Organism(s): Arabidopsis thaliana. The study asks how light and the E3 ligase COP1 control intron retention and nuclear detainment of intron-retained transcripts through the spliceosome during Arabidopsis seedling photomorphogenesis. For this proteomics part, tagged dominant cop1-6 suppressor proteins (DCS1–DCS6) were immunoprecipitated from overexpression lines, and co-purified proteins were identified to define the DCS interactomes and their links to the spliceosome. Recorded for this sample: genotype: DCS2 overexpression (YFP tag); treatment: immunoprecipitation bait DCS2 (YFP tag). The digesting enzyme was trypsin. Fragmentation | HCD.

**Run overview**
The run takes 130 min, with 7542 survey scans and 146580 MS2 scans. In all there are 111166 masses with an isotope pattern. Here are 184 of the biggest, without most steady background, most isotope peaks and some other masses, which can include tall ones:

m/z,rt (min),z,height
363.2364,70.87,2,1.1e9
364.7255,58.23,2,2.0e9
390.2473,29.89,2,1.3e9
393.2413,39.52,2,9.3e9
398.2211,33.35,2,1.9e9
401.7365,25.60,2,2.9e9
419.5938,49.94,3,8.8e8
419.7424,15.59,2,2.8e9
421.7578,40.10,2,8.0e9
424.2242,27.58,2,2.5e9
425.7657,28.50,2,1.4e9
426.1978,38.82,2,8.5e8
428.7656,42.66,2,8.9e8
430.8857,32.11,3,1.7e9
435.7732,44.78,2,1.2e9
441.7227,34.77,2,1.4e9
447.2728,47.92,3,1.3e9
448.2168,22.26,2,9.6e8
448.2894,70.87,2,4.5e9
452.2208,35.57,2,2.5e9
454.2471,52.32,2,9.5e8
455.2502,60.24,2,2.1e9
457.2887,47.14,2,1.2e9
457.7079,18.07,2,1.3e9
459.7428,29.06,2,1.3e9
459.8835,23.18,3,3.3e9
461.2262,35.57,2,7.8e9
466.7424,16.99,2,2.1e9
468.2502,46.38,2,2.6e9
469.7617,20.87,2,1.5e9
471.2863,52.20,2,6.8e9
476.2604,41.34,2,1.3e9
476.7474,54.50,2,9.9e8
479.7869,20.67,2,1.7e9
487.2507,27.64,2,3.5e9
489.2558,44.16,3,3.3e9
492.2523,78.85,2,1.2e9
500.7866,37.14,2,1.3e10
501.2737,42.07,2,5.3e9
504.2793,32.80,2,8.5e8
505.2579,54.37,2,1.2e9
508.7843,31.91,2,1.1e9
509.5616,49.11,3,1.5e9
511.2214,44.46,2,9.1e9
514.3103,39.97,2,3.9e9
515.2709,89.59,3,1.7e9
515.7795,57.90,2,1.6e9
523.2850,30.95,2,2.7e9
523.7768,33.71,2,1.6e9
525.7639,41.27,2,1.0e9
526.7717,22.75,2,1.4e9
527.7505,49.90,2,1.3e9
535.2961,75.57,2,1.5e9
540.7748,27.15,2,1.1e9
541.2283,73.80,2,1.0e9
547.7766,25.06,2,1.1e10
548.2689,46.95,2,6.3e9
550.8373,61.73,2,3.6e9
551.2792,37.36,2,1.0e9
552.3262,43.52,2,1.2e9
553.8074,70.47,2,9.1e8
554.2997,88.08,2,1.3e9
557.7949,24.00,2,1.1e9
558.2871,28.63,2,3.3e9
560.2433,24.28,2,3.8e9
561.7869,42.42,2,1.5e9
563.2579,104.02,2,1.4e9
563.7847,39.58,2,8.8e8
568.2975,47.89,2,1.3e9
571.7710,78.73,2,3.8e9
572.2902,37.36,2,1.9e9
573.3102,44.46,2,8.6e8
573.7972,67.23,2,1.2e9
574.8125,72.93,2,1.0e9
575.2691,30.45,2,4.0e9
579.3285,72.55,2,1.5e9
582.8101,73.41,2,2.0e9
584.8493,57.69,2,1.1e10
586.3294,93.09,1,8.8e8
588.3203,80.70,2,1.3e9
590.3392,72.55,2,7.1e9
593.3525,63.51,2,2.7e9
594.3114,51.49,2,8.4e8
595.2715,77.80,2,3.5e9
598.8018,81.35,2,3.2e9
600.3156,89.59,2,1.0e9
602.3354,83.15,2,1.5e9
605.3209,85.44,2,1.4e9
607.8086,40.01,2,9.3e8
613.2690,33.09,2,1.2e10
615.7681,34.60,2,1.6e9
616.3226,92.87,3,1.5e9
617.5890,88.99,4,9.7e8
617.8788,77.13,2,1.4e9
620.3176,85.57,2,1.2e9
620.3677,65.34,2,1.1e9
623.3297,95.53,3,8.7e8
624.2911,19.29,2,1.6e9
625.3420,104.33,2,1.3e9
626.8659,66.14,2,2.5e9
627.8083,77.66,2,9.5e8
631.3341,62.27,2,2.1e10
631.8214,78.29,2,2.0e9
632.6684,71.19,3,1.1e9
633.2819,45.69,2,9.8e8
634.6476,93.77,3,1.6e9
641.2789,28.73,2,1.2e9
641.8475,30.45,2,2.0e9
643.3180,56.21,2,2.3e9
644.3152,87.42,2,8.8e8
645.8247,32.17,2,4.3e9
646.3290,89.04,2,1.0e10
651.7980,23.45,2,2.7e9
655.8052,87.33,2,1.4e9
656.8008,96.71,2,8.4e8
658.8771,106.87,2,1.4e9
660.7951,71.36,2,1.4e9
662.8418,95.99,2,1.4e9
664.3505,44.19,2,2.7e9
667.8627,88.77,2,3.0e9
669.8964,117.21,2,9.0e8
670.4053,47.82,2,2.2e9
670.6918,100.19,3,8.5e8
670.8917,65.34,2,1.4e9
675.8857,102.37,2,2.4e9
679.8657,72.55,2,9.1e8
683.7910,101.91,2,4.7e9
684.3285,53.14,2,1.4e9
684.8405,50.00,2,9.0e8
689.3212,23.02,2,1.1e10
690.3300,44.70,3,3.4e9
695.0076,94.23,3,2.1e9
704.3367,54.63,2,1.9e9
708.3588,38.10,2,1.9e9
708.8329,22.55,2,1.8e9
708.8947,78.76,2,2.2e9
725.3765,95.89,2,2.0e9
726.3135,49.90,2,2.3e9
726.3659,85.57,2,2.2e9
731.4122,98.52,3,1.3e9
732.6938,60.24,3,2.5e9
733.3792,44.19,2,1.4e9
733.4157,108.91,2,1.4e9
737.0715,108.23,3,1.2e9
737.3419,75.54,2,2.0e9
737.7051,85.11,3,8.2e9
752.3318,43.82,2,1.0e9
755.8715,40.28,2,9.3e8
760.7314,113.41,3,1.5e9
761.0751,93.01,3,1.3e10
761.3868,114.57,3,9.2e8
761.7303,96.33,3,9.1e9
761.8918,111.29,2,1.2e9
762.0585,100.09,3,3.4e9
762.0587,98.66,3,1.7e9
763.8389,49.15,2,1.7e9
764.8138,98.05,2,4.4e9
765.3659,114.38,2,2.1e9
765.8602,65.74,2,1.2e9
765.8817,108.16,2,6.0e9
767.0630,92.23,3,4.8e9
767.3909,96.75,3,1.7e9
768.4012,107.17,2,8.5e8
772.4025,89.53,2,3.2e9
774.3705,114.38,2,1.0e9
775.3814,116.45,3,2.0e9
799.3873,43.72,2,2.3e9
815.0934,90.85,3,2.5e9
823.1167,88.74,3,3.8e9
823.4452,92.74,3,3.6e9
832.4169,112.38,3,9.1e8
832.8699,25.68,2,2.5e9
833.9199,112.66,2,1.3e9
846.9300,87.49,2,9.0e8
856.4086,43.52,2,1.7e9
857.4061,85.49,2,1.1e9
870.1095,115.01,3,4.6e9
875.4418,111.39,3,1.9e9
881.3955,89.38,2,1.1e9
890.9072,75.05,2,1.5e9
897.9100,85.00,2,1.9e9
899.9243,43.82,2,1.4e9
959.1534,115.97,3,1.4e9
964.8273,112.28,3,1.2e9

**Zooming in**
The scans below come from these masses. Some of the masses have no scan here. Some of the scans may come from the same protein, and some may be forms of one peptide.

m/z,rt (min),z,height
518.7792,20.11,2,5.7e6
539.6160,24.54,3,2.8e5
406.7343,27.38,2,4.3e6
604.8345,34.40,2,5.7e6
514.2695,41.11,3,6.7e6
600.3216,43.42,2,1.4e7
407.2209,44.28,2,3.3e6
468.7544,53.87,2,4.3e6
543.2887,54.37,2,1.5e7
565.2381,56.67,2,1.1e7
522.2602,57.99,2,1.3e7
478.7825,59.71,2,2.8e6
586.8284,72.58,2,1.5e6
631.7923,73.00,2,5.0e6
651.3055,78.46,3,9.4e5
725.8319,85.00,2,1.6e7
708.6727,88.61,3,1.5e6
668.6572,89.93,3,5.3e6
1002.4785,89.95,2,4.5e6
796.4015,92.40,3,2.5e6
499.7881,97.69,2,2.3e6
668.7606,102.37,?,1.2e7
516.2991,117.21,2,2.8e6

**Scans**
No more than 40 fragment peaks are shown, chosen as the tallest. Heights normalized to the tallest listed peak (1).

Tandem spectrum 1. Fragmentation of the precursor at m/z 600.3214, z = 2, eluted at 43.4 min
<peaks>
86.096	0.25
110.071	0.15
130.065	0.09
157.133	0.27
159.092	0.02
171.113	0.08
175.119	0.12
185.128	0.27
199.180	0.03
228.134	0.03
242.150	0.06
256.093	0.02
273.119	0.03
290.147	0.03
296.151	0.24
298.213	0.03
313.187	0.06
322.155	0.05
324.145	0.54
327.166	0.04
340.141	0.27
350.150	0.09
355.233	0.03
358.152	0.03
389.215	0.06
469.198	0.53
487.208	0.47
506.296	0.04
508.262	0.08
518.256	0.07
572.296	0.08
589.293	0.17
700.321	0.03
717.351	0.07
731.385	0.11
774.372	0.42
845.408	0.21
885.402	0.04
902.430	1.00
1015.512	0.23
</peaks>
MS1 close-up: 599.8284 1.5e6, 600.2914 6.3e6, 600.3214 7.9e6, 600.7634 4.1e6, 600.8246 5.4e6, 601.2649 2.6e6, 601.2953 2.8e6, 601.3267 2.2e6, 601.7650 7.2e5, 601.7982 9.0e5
Explained peaks:
y1: 175.119
y2: 290.147
y3: 389.215
y4: 518.256
y5: 589.293
y6: 717.351
y7: 774.372
y8: 845.408
y9: 902.430
y10: 1015.512
y10++: 508.262
b2: 185.128
b3: 298.213
b4: 355.233
y2-NH3: 273.119
y6-NH3: 700.321
y9-NH3: 885.402
a2: 157.133
IG internal: 171.113
IGA internal: 242.150
immonium L/I: 86.096
Sequences that fit:
- ALIGAGQAEVDR, confident

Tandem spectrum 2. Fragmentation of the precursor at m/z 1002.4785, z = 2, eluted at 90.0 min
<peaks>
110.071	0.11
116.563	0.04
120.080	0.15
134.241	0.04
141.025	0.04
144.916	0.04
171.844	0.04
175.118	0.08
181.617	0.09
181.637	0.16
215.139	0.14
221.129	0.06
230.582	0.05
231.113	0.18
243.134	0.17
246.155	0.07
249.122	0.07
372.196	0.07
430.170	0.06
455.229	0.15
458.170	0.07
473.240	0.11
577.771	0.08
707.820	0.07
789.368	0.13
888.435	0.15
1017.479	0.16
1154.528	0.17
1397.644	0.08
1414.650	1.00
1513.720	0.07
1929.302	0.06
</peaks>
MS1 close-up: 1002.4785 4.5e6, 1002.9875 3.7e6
Explained peaks:
y1: 175.118
y2: 246.155
y6: 789.368
y7: 888.435
y8: 1017.479
y9: 1154.528
y9++: 577.771
y11: 1414.650
y11++: 707.820
y12: 1513.720
b2: 243.134
y11-NH3: 1397.644
b3-H2O: 372.196
b4-H2O: 473.240
a2: 215.139
FT-CO internal: 221.129
FT-H2O internal: 231.113
FT internal: 249.122
YHE internal: 430.170
immonium H: 110.071
immonium F: 120.080
Sequences that fit:
- ELFTVPYHEVNWNEAR, confident

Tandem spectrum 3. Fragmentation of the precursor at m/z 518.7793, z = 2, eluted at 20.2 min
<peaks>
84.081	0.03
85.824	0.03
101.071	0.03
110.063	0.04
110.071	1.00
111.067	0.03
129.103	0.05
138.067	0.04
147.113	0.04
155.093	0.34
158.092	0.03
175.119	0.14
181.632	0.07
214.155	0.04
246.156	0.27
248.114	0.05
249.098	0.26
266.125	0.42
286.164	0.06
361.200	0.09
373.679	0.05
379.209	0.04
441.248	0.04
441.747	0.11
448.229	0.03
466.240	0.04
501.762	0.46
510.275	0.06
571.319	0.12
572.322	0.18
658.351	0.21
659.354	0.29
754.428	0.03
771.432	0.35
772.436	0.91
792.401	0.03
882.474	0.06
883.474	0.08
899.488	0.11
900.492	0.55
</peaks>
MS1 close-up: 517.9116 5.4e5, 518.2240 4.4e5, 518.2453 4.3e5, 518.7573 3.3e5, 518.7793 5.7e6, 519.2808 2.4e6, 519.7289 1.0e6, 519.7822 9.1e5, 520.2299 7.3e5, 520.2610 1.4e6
Explained peaks:
y1: 175.119
y2: 246.156
y5: 571.319
y5++: 286.164
y6: 658.351
y7: 771.432
y8: 899.488
b2: 266.125
b3: 379.209
b4: 466.240
y1-NH3: 158.092
y8-NH3: 882.474
y8-H2O++: 441.248
b2-H2O: 248.114
b2-NH3: 249.098
b3-H2O: 361.200
b4-H2O: 448.229
immonium Q: 101.071
immonium H: 110.071
Sequences that fit:
- HQLSPVEAR, confident

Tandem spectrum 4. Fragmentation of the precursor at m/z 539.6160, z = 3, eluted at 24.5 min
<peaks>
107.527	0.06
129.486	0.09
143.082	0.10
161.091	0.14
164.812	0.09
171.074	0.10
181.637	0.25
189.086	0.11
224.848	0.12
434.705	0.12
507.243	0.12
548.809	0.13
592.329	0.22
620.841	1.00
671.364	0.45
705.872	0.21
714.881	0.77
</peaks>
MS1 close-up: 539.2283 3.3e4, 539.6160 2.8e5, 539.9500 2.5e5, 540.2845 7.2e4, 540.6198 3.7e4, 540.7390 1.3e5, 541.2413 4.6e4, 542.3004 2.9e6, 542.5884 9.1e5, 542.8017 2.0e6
Explained peaks:
y11++: 548.809
y12++: 592.329
y13++: 620.841
y14++: 671.364
y15++: 714.881
b2: 189.086
y15-H2O++: 705.872
b2-H2O: 171.074
a2: 161.091
AA internal: 143.082
Sequences that fit:
- STSTGSSTARPGLAAPR, fairly confident

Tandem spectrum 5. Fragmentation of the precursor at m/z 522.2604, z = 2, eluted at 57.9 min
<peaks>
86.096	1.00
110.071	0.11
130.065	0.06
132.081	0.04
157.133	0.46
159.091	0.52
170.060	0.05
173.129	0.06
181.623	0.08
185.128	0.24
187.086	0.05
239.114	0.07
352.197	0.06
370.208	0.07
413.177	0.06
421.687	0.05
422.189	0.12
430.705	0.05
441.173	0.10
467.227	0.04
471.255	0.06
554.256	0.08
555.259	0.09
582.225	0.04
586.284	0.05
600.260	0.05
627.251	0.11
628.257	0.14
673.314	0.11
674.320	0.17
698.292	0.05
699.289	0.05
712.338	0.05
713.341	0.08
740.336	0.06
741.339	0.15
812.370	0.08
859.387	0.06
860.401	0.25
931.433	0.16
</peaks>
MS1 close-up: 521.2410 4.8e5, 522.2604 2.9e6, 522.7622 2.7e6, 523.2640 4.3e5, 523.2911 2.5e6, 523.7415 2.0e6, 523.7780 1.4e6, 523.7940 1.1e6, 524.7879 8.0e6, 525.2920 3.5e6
Explained peaks:
y3: 370.208
y4: 471.255
y5: 586.284
y6: 673.314
y7: 859.387
b2: 185.128
b6: 674.320
y3-H2O: 352.197
b5-H2O: 555.259
a2: 157.133
TH internal: 239.114
SDTH internal: 441.173
DTHI internal: 467.227
immonium L/I: 86.096
immonium H: 110.071
immonium W: 159.091
Sequences that fit:
- IAWSDTHIT, confident

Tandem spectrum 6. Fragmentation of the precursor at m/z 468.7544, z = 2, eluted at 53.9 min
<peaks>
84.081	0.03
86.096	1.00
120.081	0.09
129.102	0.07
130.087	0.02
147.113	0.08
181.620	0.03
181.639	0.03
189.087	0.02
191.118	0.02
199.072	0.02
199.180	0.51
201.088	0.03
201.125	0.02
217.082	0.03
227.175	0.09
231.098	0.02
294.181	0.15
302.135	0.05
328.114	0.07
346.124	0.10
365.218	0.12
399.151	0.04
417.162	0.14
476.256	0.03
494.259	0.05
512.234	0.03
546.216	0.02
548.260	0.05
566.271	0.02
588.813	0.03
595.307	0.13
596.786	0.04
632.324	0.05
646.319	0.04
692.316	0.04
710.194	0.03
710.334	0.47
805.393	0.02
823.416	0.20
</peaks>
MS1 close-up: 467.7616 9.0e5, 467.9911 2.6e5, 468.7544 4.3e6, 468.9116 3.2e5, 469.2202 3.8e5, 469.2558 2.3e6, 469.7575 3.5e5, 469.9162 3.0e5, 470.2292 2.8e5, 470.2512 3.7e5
Explained peaks:
y1: 147.113
y2: 294.181
y3: 365.218
y4: 494.259
y5: 595.307
y6: 710.334
y7: 823.416
b2: 227.175
y1-H2O: 129.102
y1-NH3: 130.087
a2: 199.180
DT-CO internal: 189.087
DT-H2O internal: 199.072
EA internal: 201.088
DT internal: 217.082
TE internal: 231.098
TEA internal: 302.135
DTE-H2O internal: 328.114
DTE internal: 346.124
DTEA internal: 417.162
immonium K-NH3: 84.081
immonium L/I: 86.096
immonium F: 120.081
Sequences that fit:
- LLDTEAFK, confident

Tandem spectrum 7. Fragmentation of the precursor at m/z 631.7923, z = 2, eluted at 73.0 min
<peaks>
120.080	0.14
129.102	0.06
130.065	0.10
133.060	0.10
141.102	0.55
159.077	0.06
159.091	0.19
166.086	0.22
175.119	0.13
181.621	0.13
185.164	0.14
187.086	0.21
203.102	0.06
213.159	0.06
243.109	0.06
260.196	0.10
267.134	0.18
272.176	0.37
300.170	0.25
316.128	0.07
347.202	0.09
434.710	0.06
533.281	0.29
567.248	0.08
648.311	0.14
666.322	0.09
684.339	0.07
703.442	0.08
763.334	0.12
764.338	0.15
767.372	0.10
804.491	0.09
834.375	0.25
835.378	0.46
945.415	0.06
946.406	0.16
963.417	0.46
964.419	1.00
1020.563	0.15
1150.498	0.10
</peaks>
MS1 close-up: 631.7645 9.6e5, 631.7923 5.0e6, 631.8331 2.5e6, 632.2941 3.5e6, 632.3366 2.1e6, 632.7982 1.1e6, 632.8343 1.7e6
Explained peaks:
y1: 175.119
y3: 347.202
y4: 533.281
y5: 648.311
y6: 763.334
y7: 834.375
y8: 963.417
b2: 300.170
y8-H2O: 945.415
a2: 272.176
immonium W: 159.091
Sequences that fit:
- LWEADDWATR, confident

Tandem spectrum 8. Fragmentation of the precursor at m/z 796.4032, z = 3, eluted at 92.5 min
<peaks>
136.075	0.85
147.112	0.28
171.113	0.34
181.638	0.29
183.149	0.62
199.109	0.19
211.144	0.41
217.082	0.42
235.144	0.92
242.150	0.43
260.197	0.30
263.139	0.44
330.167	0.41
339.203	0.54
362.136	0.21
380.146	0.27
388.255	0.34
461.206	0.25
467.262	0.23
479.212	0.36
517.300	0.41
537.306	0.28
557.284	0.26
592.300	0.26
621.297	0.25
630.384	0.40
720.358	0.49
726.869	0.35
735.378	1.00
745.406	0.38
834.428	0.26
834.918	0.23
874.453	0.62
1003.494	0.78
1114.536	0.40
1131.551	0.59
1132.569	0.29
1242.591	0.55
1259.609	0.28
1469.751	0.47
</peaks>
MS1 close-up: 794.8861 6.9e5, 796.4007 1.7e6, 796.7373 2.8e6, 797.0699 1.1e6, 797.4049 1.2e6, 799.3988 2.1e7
Explained peaks:
y1: 147.112
y2: 260.197
y3: 388.255
y4: 517.300
y5: 630.384
y6: 745.406
y7: 874.453
y8: 1003.494
y9: 1131.551
y10: 1259.609
y12: 1469.751
y12++: 735.378
y14++: 834.428
b2: 263.139
b4: 479.212
b5: 592.300
b6: 720.358
y9-NH3: 1114.536
y10-NH3: 1242.591
y10-H2O++: 621.297
y12-NH3++: 726.869
b4-H2O: 461.206
a2: 235.144
PT-CO internal: 171.113
PL-CO internal: 183.149
PT internal: 199.109
PL internal: 211.144
SE internal: 217.082
LQ internal: 242.150
SEL internal: 330.167
LQP internal: 339.203
YSE-H2O internal: 362.136
YSE internal: 380.146
PLQQ internal: 467.262
PTPLQ internal: 537.306
immonium Y: 136.075
Sequences that fit:
- VYSELQPTPLQQEEDLEQLK, confident

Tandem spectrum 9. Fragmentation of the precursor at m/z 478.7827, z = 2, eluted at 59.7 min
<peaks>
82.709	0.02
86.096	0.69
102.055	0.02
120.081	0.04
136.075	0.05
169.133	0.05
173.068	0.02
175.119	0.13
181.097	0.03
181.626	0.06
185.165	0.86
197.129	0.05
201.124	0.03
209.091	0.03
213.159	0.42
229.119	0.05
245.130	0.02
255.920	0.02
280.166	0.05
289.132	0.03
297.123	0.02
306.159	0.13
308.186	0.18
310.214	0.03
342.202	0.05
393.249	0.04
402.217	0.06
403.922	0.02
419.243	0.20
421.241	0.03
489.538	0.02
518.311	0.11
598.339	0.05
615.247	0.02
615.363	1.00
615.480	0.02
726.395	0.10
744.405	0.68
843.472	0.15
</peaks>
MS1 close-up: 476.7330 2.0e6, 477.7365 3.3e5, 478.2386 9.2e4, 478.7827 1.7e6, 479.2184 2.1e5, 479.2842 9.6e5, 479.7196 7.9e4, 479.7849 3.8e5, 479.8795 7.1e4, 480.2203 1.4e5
Explained peaks:
y1: 175.119
y2: 306.159
y3: 419.243
y4: 518.311
y5: 615.363
y5++: 308.186
y6: 744.405
y7: 843.472
b2: 213.159
b3: 342.202
y2-NH3: 289.132
y3-NH3: 402.217
y5-NH3: 598.339
y6-H2O: 726.395
b4-H2O: 421.241
a2: 185.165
PV-CO internal: 169.133
PV internal: 197.129
VE-CO internal: 201.124
VE internal: 229.119
LM internal: 245.130
PVL internal: 310.214
immonium L/I: 86.096
immonium E: 102.055
Sequences that fit:
- IVEPVLMR, confident

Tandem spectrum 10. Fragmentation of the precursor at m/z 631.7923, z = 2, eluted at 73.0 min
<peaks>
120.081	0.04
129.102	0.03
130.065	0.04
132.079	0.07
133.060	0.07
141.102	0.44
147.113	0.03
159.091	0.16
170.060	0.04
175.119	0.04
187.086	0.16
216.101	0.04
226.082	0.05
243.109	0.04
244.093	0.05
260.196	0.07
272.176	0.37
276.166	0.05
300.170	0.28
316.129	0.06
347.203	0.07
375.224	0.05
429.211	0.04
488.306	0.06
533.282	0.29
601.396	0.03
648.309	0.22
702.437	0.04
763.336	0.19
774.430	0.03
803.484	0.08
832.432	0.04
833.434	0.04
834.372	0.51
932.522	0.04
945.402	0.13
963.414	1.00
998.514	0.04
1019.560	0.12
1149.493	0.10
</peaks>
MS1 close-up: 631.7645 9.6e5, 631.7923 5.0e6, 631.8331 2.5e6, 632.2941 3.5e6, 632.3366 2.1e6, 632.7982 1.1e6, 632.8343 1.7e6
Same precursor as scan 7 and at about the same time. Recurring here: scan 7's b2, y1, y3, y4, y5, y6, y7 and y8.
Explained peaks:
y1: 175.119
y2: 276.166
y3: 347.203
y4: 533.282
y5: 648.309
y6: 763.336
y7: 834.372
y8: 963.414
y9: 1149.493
b2: 300.170
b3: 429.211
y8-H2O: 945.402
a2: 272.176
WE internal: 316.129
immonium W: 159.091
Sequences that fit:
- LWEADDWATR, confident

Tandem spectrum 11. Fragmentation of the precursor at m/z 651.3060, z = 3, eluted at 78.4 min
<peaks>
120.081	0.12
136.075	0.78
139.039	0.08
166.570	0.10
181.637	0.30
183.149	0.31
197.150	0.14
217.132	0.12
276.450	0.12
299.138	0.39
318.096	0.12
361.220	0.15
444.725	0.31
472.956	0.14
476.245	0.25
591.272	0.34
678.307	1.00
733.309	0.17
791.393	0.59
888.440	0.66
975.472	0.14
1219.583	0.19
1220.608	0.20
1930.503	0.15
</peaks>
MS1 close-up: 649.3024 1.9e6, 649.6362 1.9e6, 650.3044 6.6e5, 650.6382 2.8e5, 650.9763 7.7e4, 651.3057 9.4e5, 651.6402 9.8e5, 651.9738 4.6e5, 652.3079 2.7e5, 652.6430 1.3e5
Explained peaks:
y3: 361.220
y4: 476.245
y5: 591.272
y6: 678.307
y7: 791.393
y8: 888.440
y8++: 444.725
y9: 975.472
y11: 1219.583
b5: 733.309
a2: 299.138
immonium F: 120.081
immonium Y: 136.075
Sequences that fit:
- YYDKYPFSPLSDDVSR, confident

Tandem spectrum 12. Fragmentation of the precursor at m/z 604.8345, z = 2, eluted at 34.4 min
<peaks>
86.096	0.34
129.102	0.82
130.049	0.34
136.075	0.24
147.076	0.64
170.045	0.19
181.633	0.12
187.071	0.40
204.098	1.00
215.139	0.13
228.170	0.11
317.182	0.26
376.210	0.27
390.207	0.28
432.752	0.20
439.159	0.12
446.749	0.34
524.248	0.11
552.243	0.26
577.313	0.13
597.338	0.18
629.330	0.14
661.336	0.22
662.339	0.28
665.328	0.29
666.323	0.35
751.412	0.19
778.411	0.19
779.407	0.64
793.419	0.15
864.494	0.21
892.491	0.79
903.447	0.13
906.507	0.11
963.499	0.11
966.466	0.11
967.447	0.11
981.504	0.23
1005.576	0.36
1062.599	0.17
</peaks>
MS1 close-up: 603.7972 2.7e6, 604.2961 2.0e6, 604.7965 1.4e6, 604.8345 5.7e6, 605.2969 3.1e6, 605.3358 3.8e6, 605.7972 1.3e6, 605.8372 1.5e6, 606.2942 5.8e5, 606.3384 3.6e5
Explained peaks:
y1: 147.076
y2: 204.098
y3: 317.182
y9: 981.504
b2: 228.170
b6: 666.323
b7: 779.407
b7++: 390.207
b8: 892.491
b8++: 446.749
b9: 1005.576
b10: 1062.599
y1-NH3: 130.049
y2-NH3: 187.071
y7-NH3: 778.411
y9-H2O: 963.499
a7: 751.412
a8: 864.494
EGDH internal: 439.159
immonium L/I: 86.096
Sequences that fit:
- VKEGDHIIIGQ, tentative
- VKEGDHLIIGQ, tentative
I/L variants: identical fragment masses.

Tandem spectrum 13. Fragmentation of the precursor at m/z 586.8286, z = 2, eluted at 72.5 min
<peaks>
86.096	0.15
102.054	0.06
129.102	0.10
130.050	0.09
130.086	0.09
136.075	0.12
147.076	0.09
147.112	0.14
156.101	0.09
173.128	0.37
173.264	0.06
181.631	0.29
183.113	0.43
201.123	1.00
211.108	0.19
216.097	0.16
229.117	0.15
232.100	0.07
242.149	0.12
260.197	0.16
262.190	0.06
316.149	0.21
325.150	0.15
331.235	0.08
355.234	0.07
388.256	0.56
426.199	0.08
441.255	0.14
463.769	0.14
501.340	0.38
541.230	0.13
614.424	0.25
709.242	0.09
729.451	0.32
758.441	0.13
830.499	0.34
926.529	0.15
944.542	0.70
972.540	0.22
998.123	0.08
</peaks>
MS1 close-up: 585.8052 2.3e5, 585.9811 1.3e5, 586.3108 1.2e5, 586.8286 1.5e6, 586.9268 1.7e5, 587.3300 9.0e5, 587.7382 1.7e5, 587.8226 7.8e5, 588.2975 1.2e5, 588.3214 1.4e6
Explained peaks:
y1: 147.112
y2: 260.197
y3: 331.235
y4: 388.256
y5: 501.340
y6: 614.424
y7: 729.451
y8: 830.499
y9: 944.542
b2: 229.117
y1-H2O: 129.102
y1-NH3: 130.086
y9-H2O: 926.529
y9-H2O++: 463.769
b2-H2O: 211.108
b3-H2O: 325.150
b4-H2O: 426.199
b5-H2O: 541.230
a1: 102.054
a2: 201.123
NT internal: 216.097
IGA internal: 242.149
LIGA internal: 355.234
immonium L/I: 86.096
Sequences that fit:
- EVNTDLIGAIK, confident

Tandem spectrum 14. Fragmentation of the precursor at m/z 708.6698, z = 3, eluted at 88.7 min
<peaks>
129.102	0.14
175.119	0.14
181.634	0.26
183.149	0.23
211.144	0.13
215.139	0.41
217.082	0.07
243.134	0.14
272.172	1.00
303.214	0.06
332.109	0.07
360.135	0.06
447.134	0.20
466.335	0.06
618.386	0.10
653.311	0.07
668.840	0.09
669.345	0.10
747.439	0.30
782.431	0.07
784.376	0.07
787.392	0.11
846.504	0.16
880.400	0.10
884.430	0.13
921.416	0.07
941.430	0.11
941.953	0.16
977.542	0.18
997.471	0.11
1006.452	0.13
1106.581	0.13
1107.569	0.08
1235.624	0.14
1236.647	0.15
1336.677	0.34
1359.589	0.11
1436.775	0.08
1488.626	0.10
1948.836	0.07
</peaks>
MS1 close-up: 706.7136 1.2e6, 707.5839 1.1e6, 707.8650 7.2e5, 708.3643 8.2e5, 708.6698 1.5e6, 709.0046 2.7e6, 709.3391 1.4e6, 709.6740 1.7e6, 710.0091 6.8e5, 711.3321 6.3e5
Explained peaks:
y1: 175.119
y2: 303.214
y5: 618.386
y6: 747.439
y7: 846.504
y8: 977.542
y9: 1106.581
y10: 1235.624
y11: 1336.677
y11++: 668.840
y16++: 941.430
b2: 243.134
b13-H2O: 1488.626
a2: 215.139
DT internal: 217.082
DTD internal: 332.109
DTDD internal: 447.134
y11++ 13C: 669.345
Sequences that fit:
- IEDTDDVTEEMVETTLKR, confident

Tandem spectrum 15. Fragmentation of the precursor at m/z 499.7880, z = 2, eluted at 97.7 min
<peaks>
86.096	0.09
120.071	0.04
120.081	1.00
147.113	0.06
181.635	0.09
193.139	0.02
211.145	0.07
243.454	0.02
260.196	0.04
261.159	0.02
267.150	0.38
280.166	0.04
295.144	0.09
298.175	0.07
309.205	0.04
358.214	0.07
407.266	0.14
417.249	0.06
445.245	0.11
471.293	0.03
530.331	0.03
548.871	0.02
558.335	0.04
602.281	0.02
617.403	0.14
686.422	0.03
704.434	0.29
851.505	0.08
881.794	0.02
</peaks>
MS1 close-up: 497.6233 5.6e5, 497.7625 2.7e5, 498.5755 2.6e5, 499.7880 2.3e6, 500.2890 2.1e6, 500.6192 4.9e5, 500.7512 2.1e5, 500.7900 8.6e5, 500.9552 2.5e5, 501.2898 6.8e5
Explained peaks:
y1: 147.113
y2: 260.196
y3: 407.266
y5: 617.403
y5++: 309.205
y6: 704.434
y7: 851.505
b2: 295.144
y6-H2O: 686.422
y7-H2O++: 417.249
a2: 267.150
PI internal: 211.145
IF internal: 261.159
SPI-H2O internal: 280.166
SPI internal: 298.175
PIF internal: 358.214
FSPI internal: 445.245
immonium L/I: 86.096
immonium F: 120.081
Sequences that fit:
- FFSPIFLK, confident

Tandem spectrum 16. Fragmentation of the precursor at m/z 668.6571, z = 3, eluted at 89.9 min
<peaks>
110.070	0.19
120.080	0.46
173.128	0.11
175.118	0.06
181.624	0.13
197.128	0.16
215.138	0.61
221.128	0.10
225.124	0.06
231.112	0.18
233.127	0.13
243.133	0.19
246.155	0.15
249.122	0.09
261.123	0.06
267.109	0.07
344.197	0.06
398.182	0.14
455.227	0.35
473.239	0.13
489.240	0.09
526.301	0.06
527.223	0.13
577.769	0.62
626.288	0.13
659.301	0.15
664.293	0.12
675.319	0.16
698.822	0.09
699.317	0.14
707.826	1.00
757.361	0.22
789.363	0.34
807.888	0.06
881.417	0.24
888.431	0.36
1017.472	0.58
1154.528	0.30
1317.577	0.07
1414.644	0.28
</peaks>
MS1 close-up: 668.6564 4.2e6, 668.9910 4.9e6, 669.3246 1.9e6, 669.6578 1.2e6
The same neutral mass as scan 2, in a different charge state and at about the same time. Shared peaks include that scan's y2, y6, y7, y8, y9, y9++, y11 and y11++.
Explained peaks:
y1: 175.118
y2: 246.155
y4: 489.240
y5: 675.319
y6: 789.363
y7: 888.431
y8: 1017.472
y9: 1154.528
y9++: 577.769
y10++: 659.301
y11: 1414.644
y11++: 707.826
y12++: 757.361
y13++: 807.888
y14++: 881.417
b2: 243.133
y11-H2O++: 698.822
y11-NH3++: 699.317
b2-H2O: 225.124
b4-H2O: 473.239
a2: 215.138
VP internal: 197.128
FT-CO internal: 221.128
FT-H2O internal: 231.112
PY-CO internal: 233.127
FT internal: 249.122
PY internal: 261.123
HE internal: 267.109
PYH internal: 398.182
PYHE internal: 527.223
PYHEV internal: 626.288
immonium H: 110.070
immonium F: 120.080
Sequences that fit:
- ELFTVPYHEVNWNEAR, confident

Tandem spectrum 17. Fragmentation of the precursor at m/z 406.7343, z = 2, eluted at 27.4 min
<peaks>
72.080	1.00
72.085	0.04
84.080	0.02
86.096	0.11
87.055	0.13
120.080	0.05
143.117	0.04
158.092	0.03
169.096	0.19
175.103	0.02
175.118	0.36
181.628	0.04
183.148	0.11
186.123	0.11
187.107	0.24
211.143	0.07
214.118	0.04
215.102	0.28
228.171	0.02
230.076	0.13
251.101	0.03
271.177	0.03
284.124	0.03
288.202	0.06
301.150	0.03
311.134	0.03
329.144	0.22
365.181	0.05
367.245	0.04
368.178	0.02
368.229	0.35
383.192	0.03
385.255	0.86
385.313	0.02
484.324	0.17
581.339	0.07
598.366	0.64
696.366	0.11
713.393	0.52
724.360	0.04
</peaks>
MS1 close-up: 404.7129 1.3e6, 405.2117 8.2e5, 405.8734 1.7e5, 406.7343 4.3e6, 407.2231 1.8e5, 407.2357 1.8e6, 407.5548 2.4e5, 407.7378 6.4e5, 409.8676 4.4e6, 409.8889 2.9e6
Explained peaks:
y1: 175.118
y2: 288.202
y3: 385.255
y4: 484.324
y5: 598.366
y6: 713.393
b2: 215.102
b3: 329.144
y1-NH3: 158.092
y2-NH3: 271.177
y3-H2O: 367.245
y3-NH3: 368.229
y5-NH3: 581.339
y6-NH3: 696.366
b3-H2O: 311.134
a2: 187.107
a3: 301.150
PI-CO internal: 183.148
NV-CO internal: 186.123
PI internal: 211.143
NV internal: 214.118
DN internal: 230.076
immonium V: 72.080
immonium L/I: 86.096
immonium N: 87.055
Sequences that fit:
- VDNVPIR, confident

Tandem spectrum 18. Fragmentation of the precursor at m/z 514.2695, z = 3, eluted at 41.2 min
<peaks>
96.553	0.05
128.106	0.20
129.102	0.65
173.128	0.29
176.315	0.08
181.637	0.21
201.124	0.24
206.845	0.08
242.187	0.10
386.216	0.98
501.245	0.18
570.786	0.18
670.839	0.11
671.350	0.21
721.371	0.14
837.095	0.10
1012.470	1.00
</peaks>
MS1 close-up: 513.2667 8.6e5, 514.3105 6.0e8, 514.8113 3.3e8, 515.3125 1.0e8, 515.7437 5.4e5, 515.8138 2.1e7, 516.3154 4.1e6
Explained peaks:
y3: 386.216
y4: 501.245
y6: 671.350
y9: 1012.470
y10++: 570.786
y12++: 670.839
y13++: 721.371
b2: 201.124
a2: 173.128
LK internal: 242.187
Sequences that fit:
- VTSLKPEDGLDPNR, confident

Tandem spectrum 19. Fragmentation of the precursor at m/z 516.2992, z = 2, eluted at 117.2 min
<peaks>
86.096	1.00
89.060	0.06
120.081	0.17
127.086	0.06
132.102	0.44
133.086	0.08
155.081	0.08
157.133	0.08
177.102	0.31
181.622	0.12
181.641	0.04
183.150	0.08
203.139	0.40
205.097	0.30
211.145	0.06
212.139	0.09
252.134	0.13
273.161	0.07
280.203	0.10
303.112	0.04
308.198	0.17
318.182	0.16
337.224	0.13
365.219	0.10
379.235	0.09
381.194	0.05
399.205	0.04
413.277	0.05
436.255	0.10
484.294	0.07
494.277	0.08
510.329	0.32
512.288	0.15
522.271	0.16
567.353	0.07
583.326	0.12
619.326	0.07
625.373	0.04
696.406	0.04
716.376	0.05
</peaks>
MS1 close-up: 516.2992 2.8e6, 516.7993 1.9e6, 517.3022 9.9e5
Explained peaks:
y1: 132.102
y2: 203.139
y4: 413.277
y5: 510.329
y6: 567.353
b2: 205.097
b3: 318.182
b5: 522.271
b6: 619.326
b7: 716.376
a2: 177.102
a5: 494.277
GP-CO internal: 127.086
GP internal: 155.081
PI-CO internal: 183.150
PI internal: 211.145
GPP internal: 252.134
PPI internal: 308.198
GPPI internal: 365.219
PPIA internal: 379.235
FGPP internal: 399.205
immonium L/I: 86.096
immonium F: 120.081
Sequences that fit:
- GFIFGPPIAL, fairly confident
- GFLFGPPIAL, doubtful
I/L variants: identical fragment masses.

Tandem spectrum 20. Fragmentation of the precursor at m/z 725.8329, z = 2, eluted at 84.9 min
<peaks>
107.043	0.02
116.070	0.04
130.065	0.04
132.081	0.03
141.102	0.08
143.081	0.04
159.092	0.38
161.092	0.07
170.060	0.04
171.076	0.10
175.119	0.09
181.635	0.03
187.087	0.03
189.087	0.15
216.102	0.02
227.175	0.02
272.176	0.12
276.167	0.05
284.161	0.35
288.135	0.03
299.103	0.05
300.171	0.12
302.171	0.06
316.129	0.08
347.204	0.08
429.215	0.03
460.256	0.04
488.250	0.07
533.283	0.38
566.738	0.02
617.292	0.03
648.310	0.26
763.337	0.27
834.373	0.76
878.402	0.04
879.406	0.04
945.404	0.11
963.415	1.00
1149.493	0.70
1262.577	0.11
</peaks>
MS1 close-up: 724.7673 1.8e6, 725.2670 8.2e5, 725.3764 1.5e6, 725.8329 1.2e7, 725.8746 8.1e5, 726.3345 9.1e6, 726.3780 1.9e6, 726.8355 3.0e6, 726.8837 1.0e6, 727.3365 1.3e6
Against scan 7, this peptide measures about 188.08 Da heavier. Shared peaks include that scan's y1, y3, y4, y5, y6, y7 and y8. Moved by the same mass: scan 7's b2 to 488.250 (b4 here).
Explained peaks:
y1: 175.119
y2: 276.167
y3: 347.204
y4: 533.283
y5: 648.310
y6: 763.337
y7: 834.373
y8: 963.415
y9: 1149.493
y10: 1262.577
b2: 189.087
b3: 302.171
b4: 488.250
b5: 617.292
y8-H2O: 945.404
y9-NH3++: 566.738
b2-H2O: 171.076
b3-H2O: 284.161
a2: 161.092
a4: 460.256
LW-CO internal: 272.176
WE-CO internal: 288.135
LW internal: 300.171
WE internal: 316.129
LWE internal: 429.215
immonium W: 159.092
Sequences that fit:
- STLWEADDWATR, confident

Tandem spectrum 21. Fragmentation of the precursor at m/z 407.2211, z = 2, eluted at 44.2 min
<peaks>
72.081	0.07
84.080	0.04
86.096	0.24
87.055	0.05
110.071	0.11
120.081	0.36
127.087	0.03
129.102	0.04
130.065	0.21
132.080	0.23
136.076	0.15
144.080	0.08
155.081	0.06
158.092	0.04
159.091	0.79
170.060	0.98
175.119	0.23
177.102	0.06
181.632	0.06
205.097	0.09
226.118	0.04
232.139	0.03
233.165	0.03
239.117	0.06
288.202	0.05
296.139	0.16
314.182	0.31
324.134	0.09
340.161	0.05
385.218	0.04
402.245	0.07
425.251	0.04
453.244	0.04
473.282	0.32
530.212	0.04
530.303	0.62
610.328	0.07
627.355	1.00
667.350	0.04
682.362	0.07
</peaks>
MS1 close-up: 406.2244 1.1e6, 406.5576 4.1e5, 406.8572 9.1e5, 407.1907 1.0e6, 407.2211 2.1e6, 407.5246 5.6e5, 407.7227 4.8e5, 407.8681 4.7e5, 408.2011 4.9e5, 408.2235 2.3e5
Explained peaks:
y1: 175.119
y2: 288.202
y3: 402.245
y4: 473.282
y5: 530.303
y6: 627.355
y6++: 314.182
y1-NH3: 158.092
y3-NH3: 385.218
y6-NH3: 610.328
PG-CO internal: 127.087
PG internal: 155.081
PGA internal: 226.118
PGAN internal: 340.161
PGANL internal: 453.244
immonium L/I: 86.096
immonium N: 87.055
immonium W: 159.091
Sequences that fit:
- WPGANLR, confident

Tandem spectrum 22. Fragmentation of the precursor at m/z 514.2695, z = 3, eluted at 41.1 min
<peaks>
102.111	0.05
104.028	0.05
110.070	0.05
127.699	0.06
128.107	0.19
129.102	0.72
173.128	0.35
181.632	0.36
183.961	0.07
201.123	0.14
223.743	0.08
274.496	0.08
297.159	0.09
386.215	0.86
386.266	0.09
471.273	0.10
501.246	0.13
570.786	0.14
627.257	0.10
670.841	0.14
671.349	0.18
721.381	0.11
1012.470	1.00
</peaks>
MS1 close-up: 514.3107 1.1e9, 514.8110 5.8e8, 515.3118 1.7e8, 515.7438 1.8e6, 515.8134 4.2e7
Same precursor as scan 18 and at about the same time. The peaks in common include scan 18's b2, y3, y4, y6, y9, y10++ and y12++.
Explained peaks:
y3: 386.215
y4: 501.246
y6: 671.349
y9: 1012.470
y10++: 570.786
y12++: 670.841
b2: 201.123
a2: 173.128
Sequences that fit:
- VTSLKPEDGLDPNR, confident

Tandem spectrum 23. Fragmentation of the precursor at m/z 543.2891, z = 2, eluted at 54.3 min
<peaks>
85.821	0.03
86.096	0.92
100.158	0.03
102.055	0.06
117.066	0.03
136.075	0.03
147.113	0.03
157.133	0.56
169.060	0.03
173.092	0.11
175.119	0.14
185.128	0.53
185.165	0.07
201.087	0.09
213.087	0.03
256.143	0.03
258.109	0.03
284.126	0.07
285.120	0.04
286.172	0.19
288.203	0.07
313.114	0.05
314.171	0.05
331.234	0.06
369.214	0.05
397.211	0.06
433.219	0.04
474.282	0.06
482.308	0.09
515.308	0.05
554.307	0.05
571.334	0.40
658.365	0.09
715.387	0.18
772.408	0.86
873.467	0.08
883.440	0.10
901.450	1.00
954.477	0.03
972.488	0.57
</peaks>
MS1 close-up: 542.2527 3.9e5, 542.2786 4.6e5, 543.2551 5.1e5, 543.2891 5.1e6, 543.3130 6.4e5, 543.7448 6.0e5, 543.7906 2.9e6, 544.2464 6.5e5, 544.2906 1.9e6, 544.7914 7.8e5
Explained peaks:
y1: 175.119
y2: 288.203
y3: 474.282
y4: 571.334
y5: 658.365
y6: 715.387
y7: 772.408
y8: 901.450
y9: 972.488
b2: 185.128
b3: 314.171
y4-NH3: 554.307
y8-H2O: 883.440
y9-H2O: 954.477
a2: 157.133
AE-CO internal: 173.092
AE internal: 201.087
AEG internal: 258.109
immonium L/I: 86.096
immonium E: 102.055
Sequences that fit:
- IAEGGSPWLR, confident

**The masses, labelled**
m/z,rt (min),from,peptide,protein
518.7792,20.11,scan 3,HQLSPVEAR,XTH7
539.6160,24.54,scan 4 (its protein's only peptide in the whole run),STSTGSSTARPGLAAPR,Protein transport protein Sec61 subunit beta (A0A178UKY9) (rests on one peptide)
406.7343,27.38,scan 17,VDNVPIR,XTH7 (or a close relative)
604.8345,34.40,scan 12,VKEGDHIIIGQ (I or L uncertain),RPS11A
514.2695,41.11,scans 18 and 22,VTSLKPEDGLDPNR,KDSB
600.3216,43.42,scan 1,ALIGAGQAEVDR,CAS1
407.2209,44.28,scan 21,WPGANLR,CAS1
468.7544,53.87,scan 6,LLDTEAFK,APT1
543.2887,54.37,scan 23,IAEGGSPWLR,CAS1
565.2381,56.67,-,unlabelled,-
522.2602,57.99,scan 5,IAWSDTHIT,XTH7
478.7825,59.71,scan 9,IVEPVLMR,CAS1
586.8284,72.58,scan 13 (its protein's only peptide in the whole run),EVNTDLIGAIK,hypothetical protein (A0A7G2FN69) (rests on one peptide)
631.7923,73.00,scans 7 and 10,LWEADDWATR,XTH7 (or a close relative)
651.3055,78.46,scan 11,YYDKYPFSPLSDDVSR,TOPTELOMERE.1
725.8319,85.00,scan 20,STLWEADDWATR,XTH7 (or a close relative)
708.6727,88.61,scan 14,IEDTDDVTEEMVETTLKR,CAS1
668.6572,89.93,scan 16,ELFTVPYHEVNWNEAR,CAS1
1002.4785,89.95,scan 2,ELFTVPYHEVNWNEAR,CAS1
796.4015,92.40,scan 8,VYSELQPTPLQQEEDLEQLK,KDSB
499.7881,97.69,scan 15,FFSPIFLK,At1g68650 (or a close relative)
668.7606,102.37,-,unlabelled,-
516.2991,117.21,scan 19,GFIFGPPIAL,APT1 (or a close relative)

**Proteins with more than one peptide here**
- Scans 1, 2, 9, 14, 16, 21 and 23: 6 peptides of Cycloartenol synthase (CAS1, P38605). These scans cover residues 6-15, 82-99, 287-302, 328-342 and 686-697 of its 759 residues.
- Scans 3, 5, 7, 10, 17 and 20: 5 peptides of Probable xyloglucan endotransglucosylase/hydrolase protein 7 (XTH7, Q8LER3). These scans cover residues 40-48, 167-173, 195-206 and 253-261 of its 293 residues. 3 of the peptides could also come from a close relative.
- Scans 6 and 19: 2 peptides of Adenine phosphoribosyltransferase 1, chloroplastic (APT1, P31166). These scans cover residues 98-105 and 130-139 of its 243 residues. 1 of the peptides could also come from a close relative.
- Scans 8, 18 and 22: 2 peptides of 3-deoxy-manno-octulosonate cytidylyltransferase, mitochondrial (KDSB, Q9C920). These scans cover residues 170-183 and 232-251 of its 290 residues.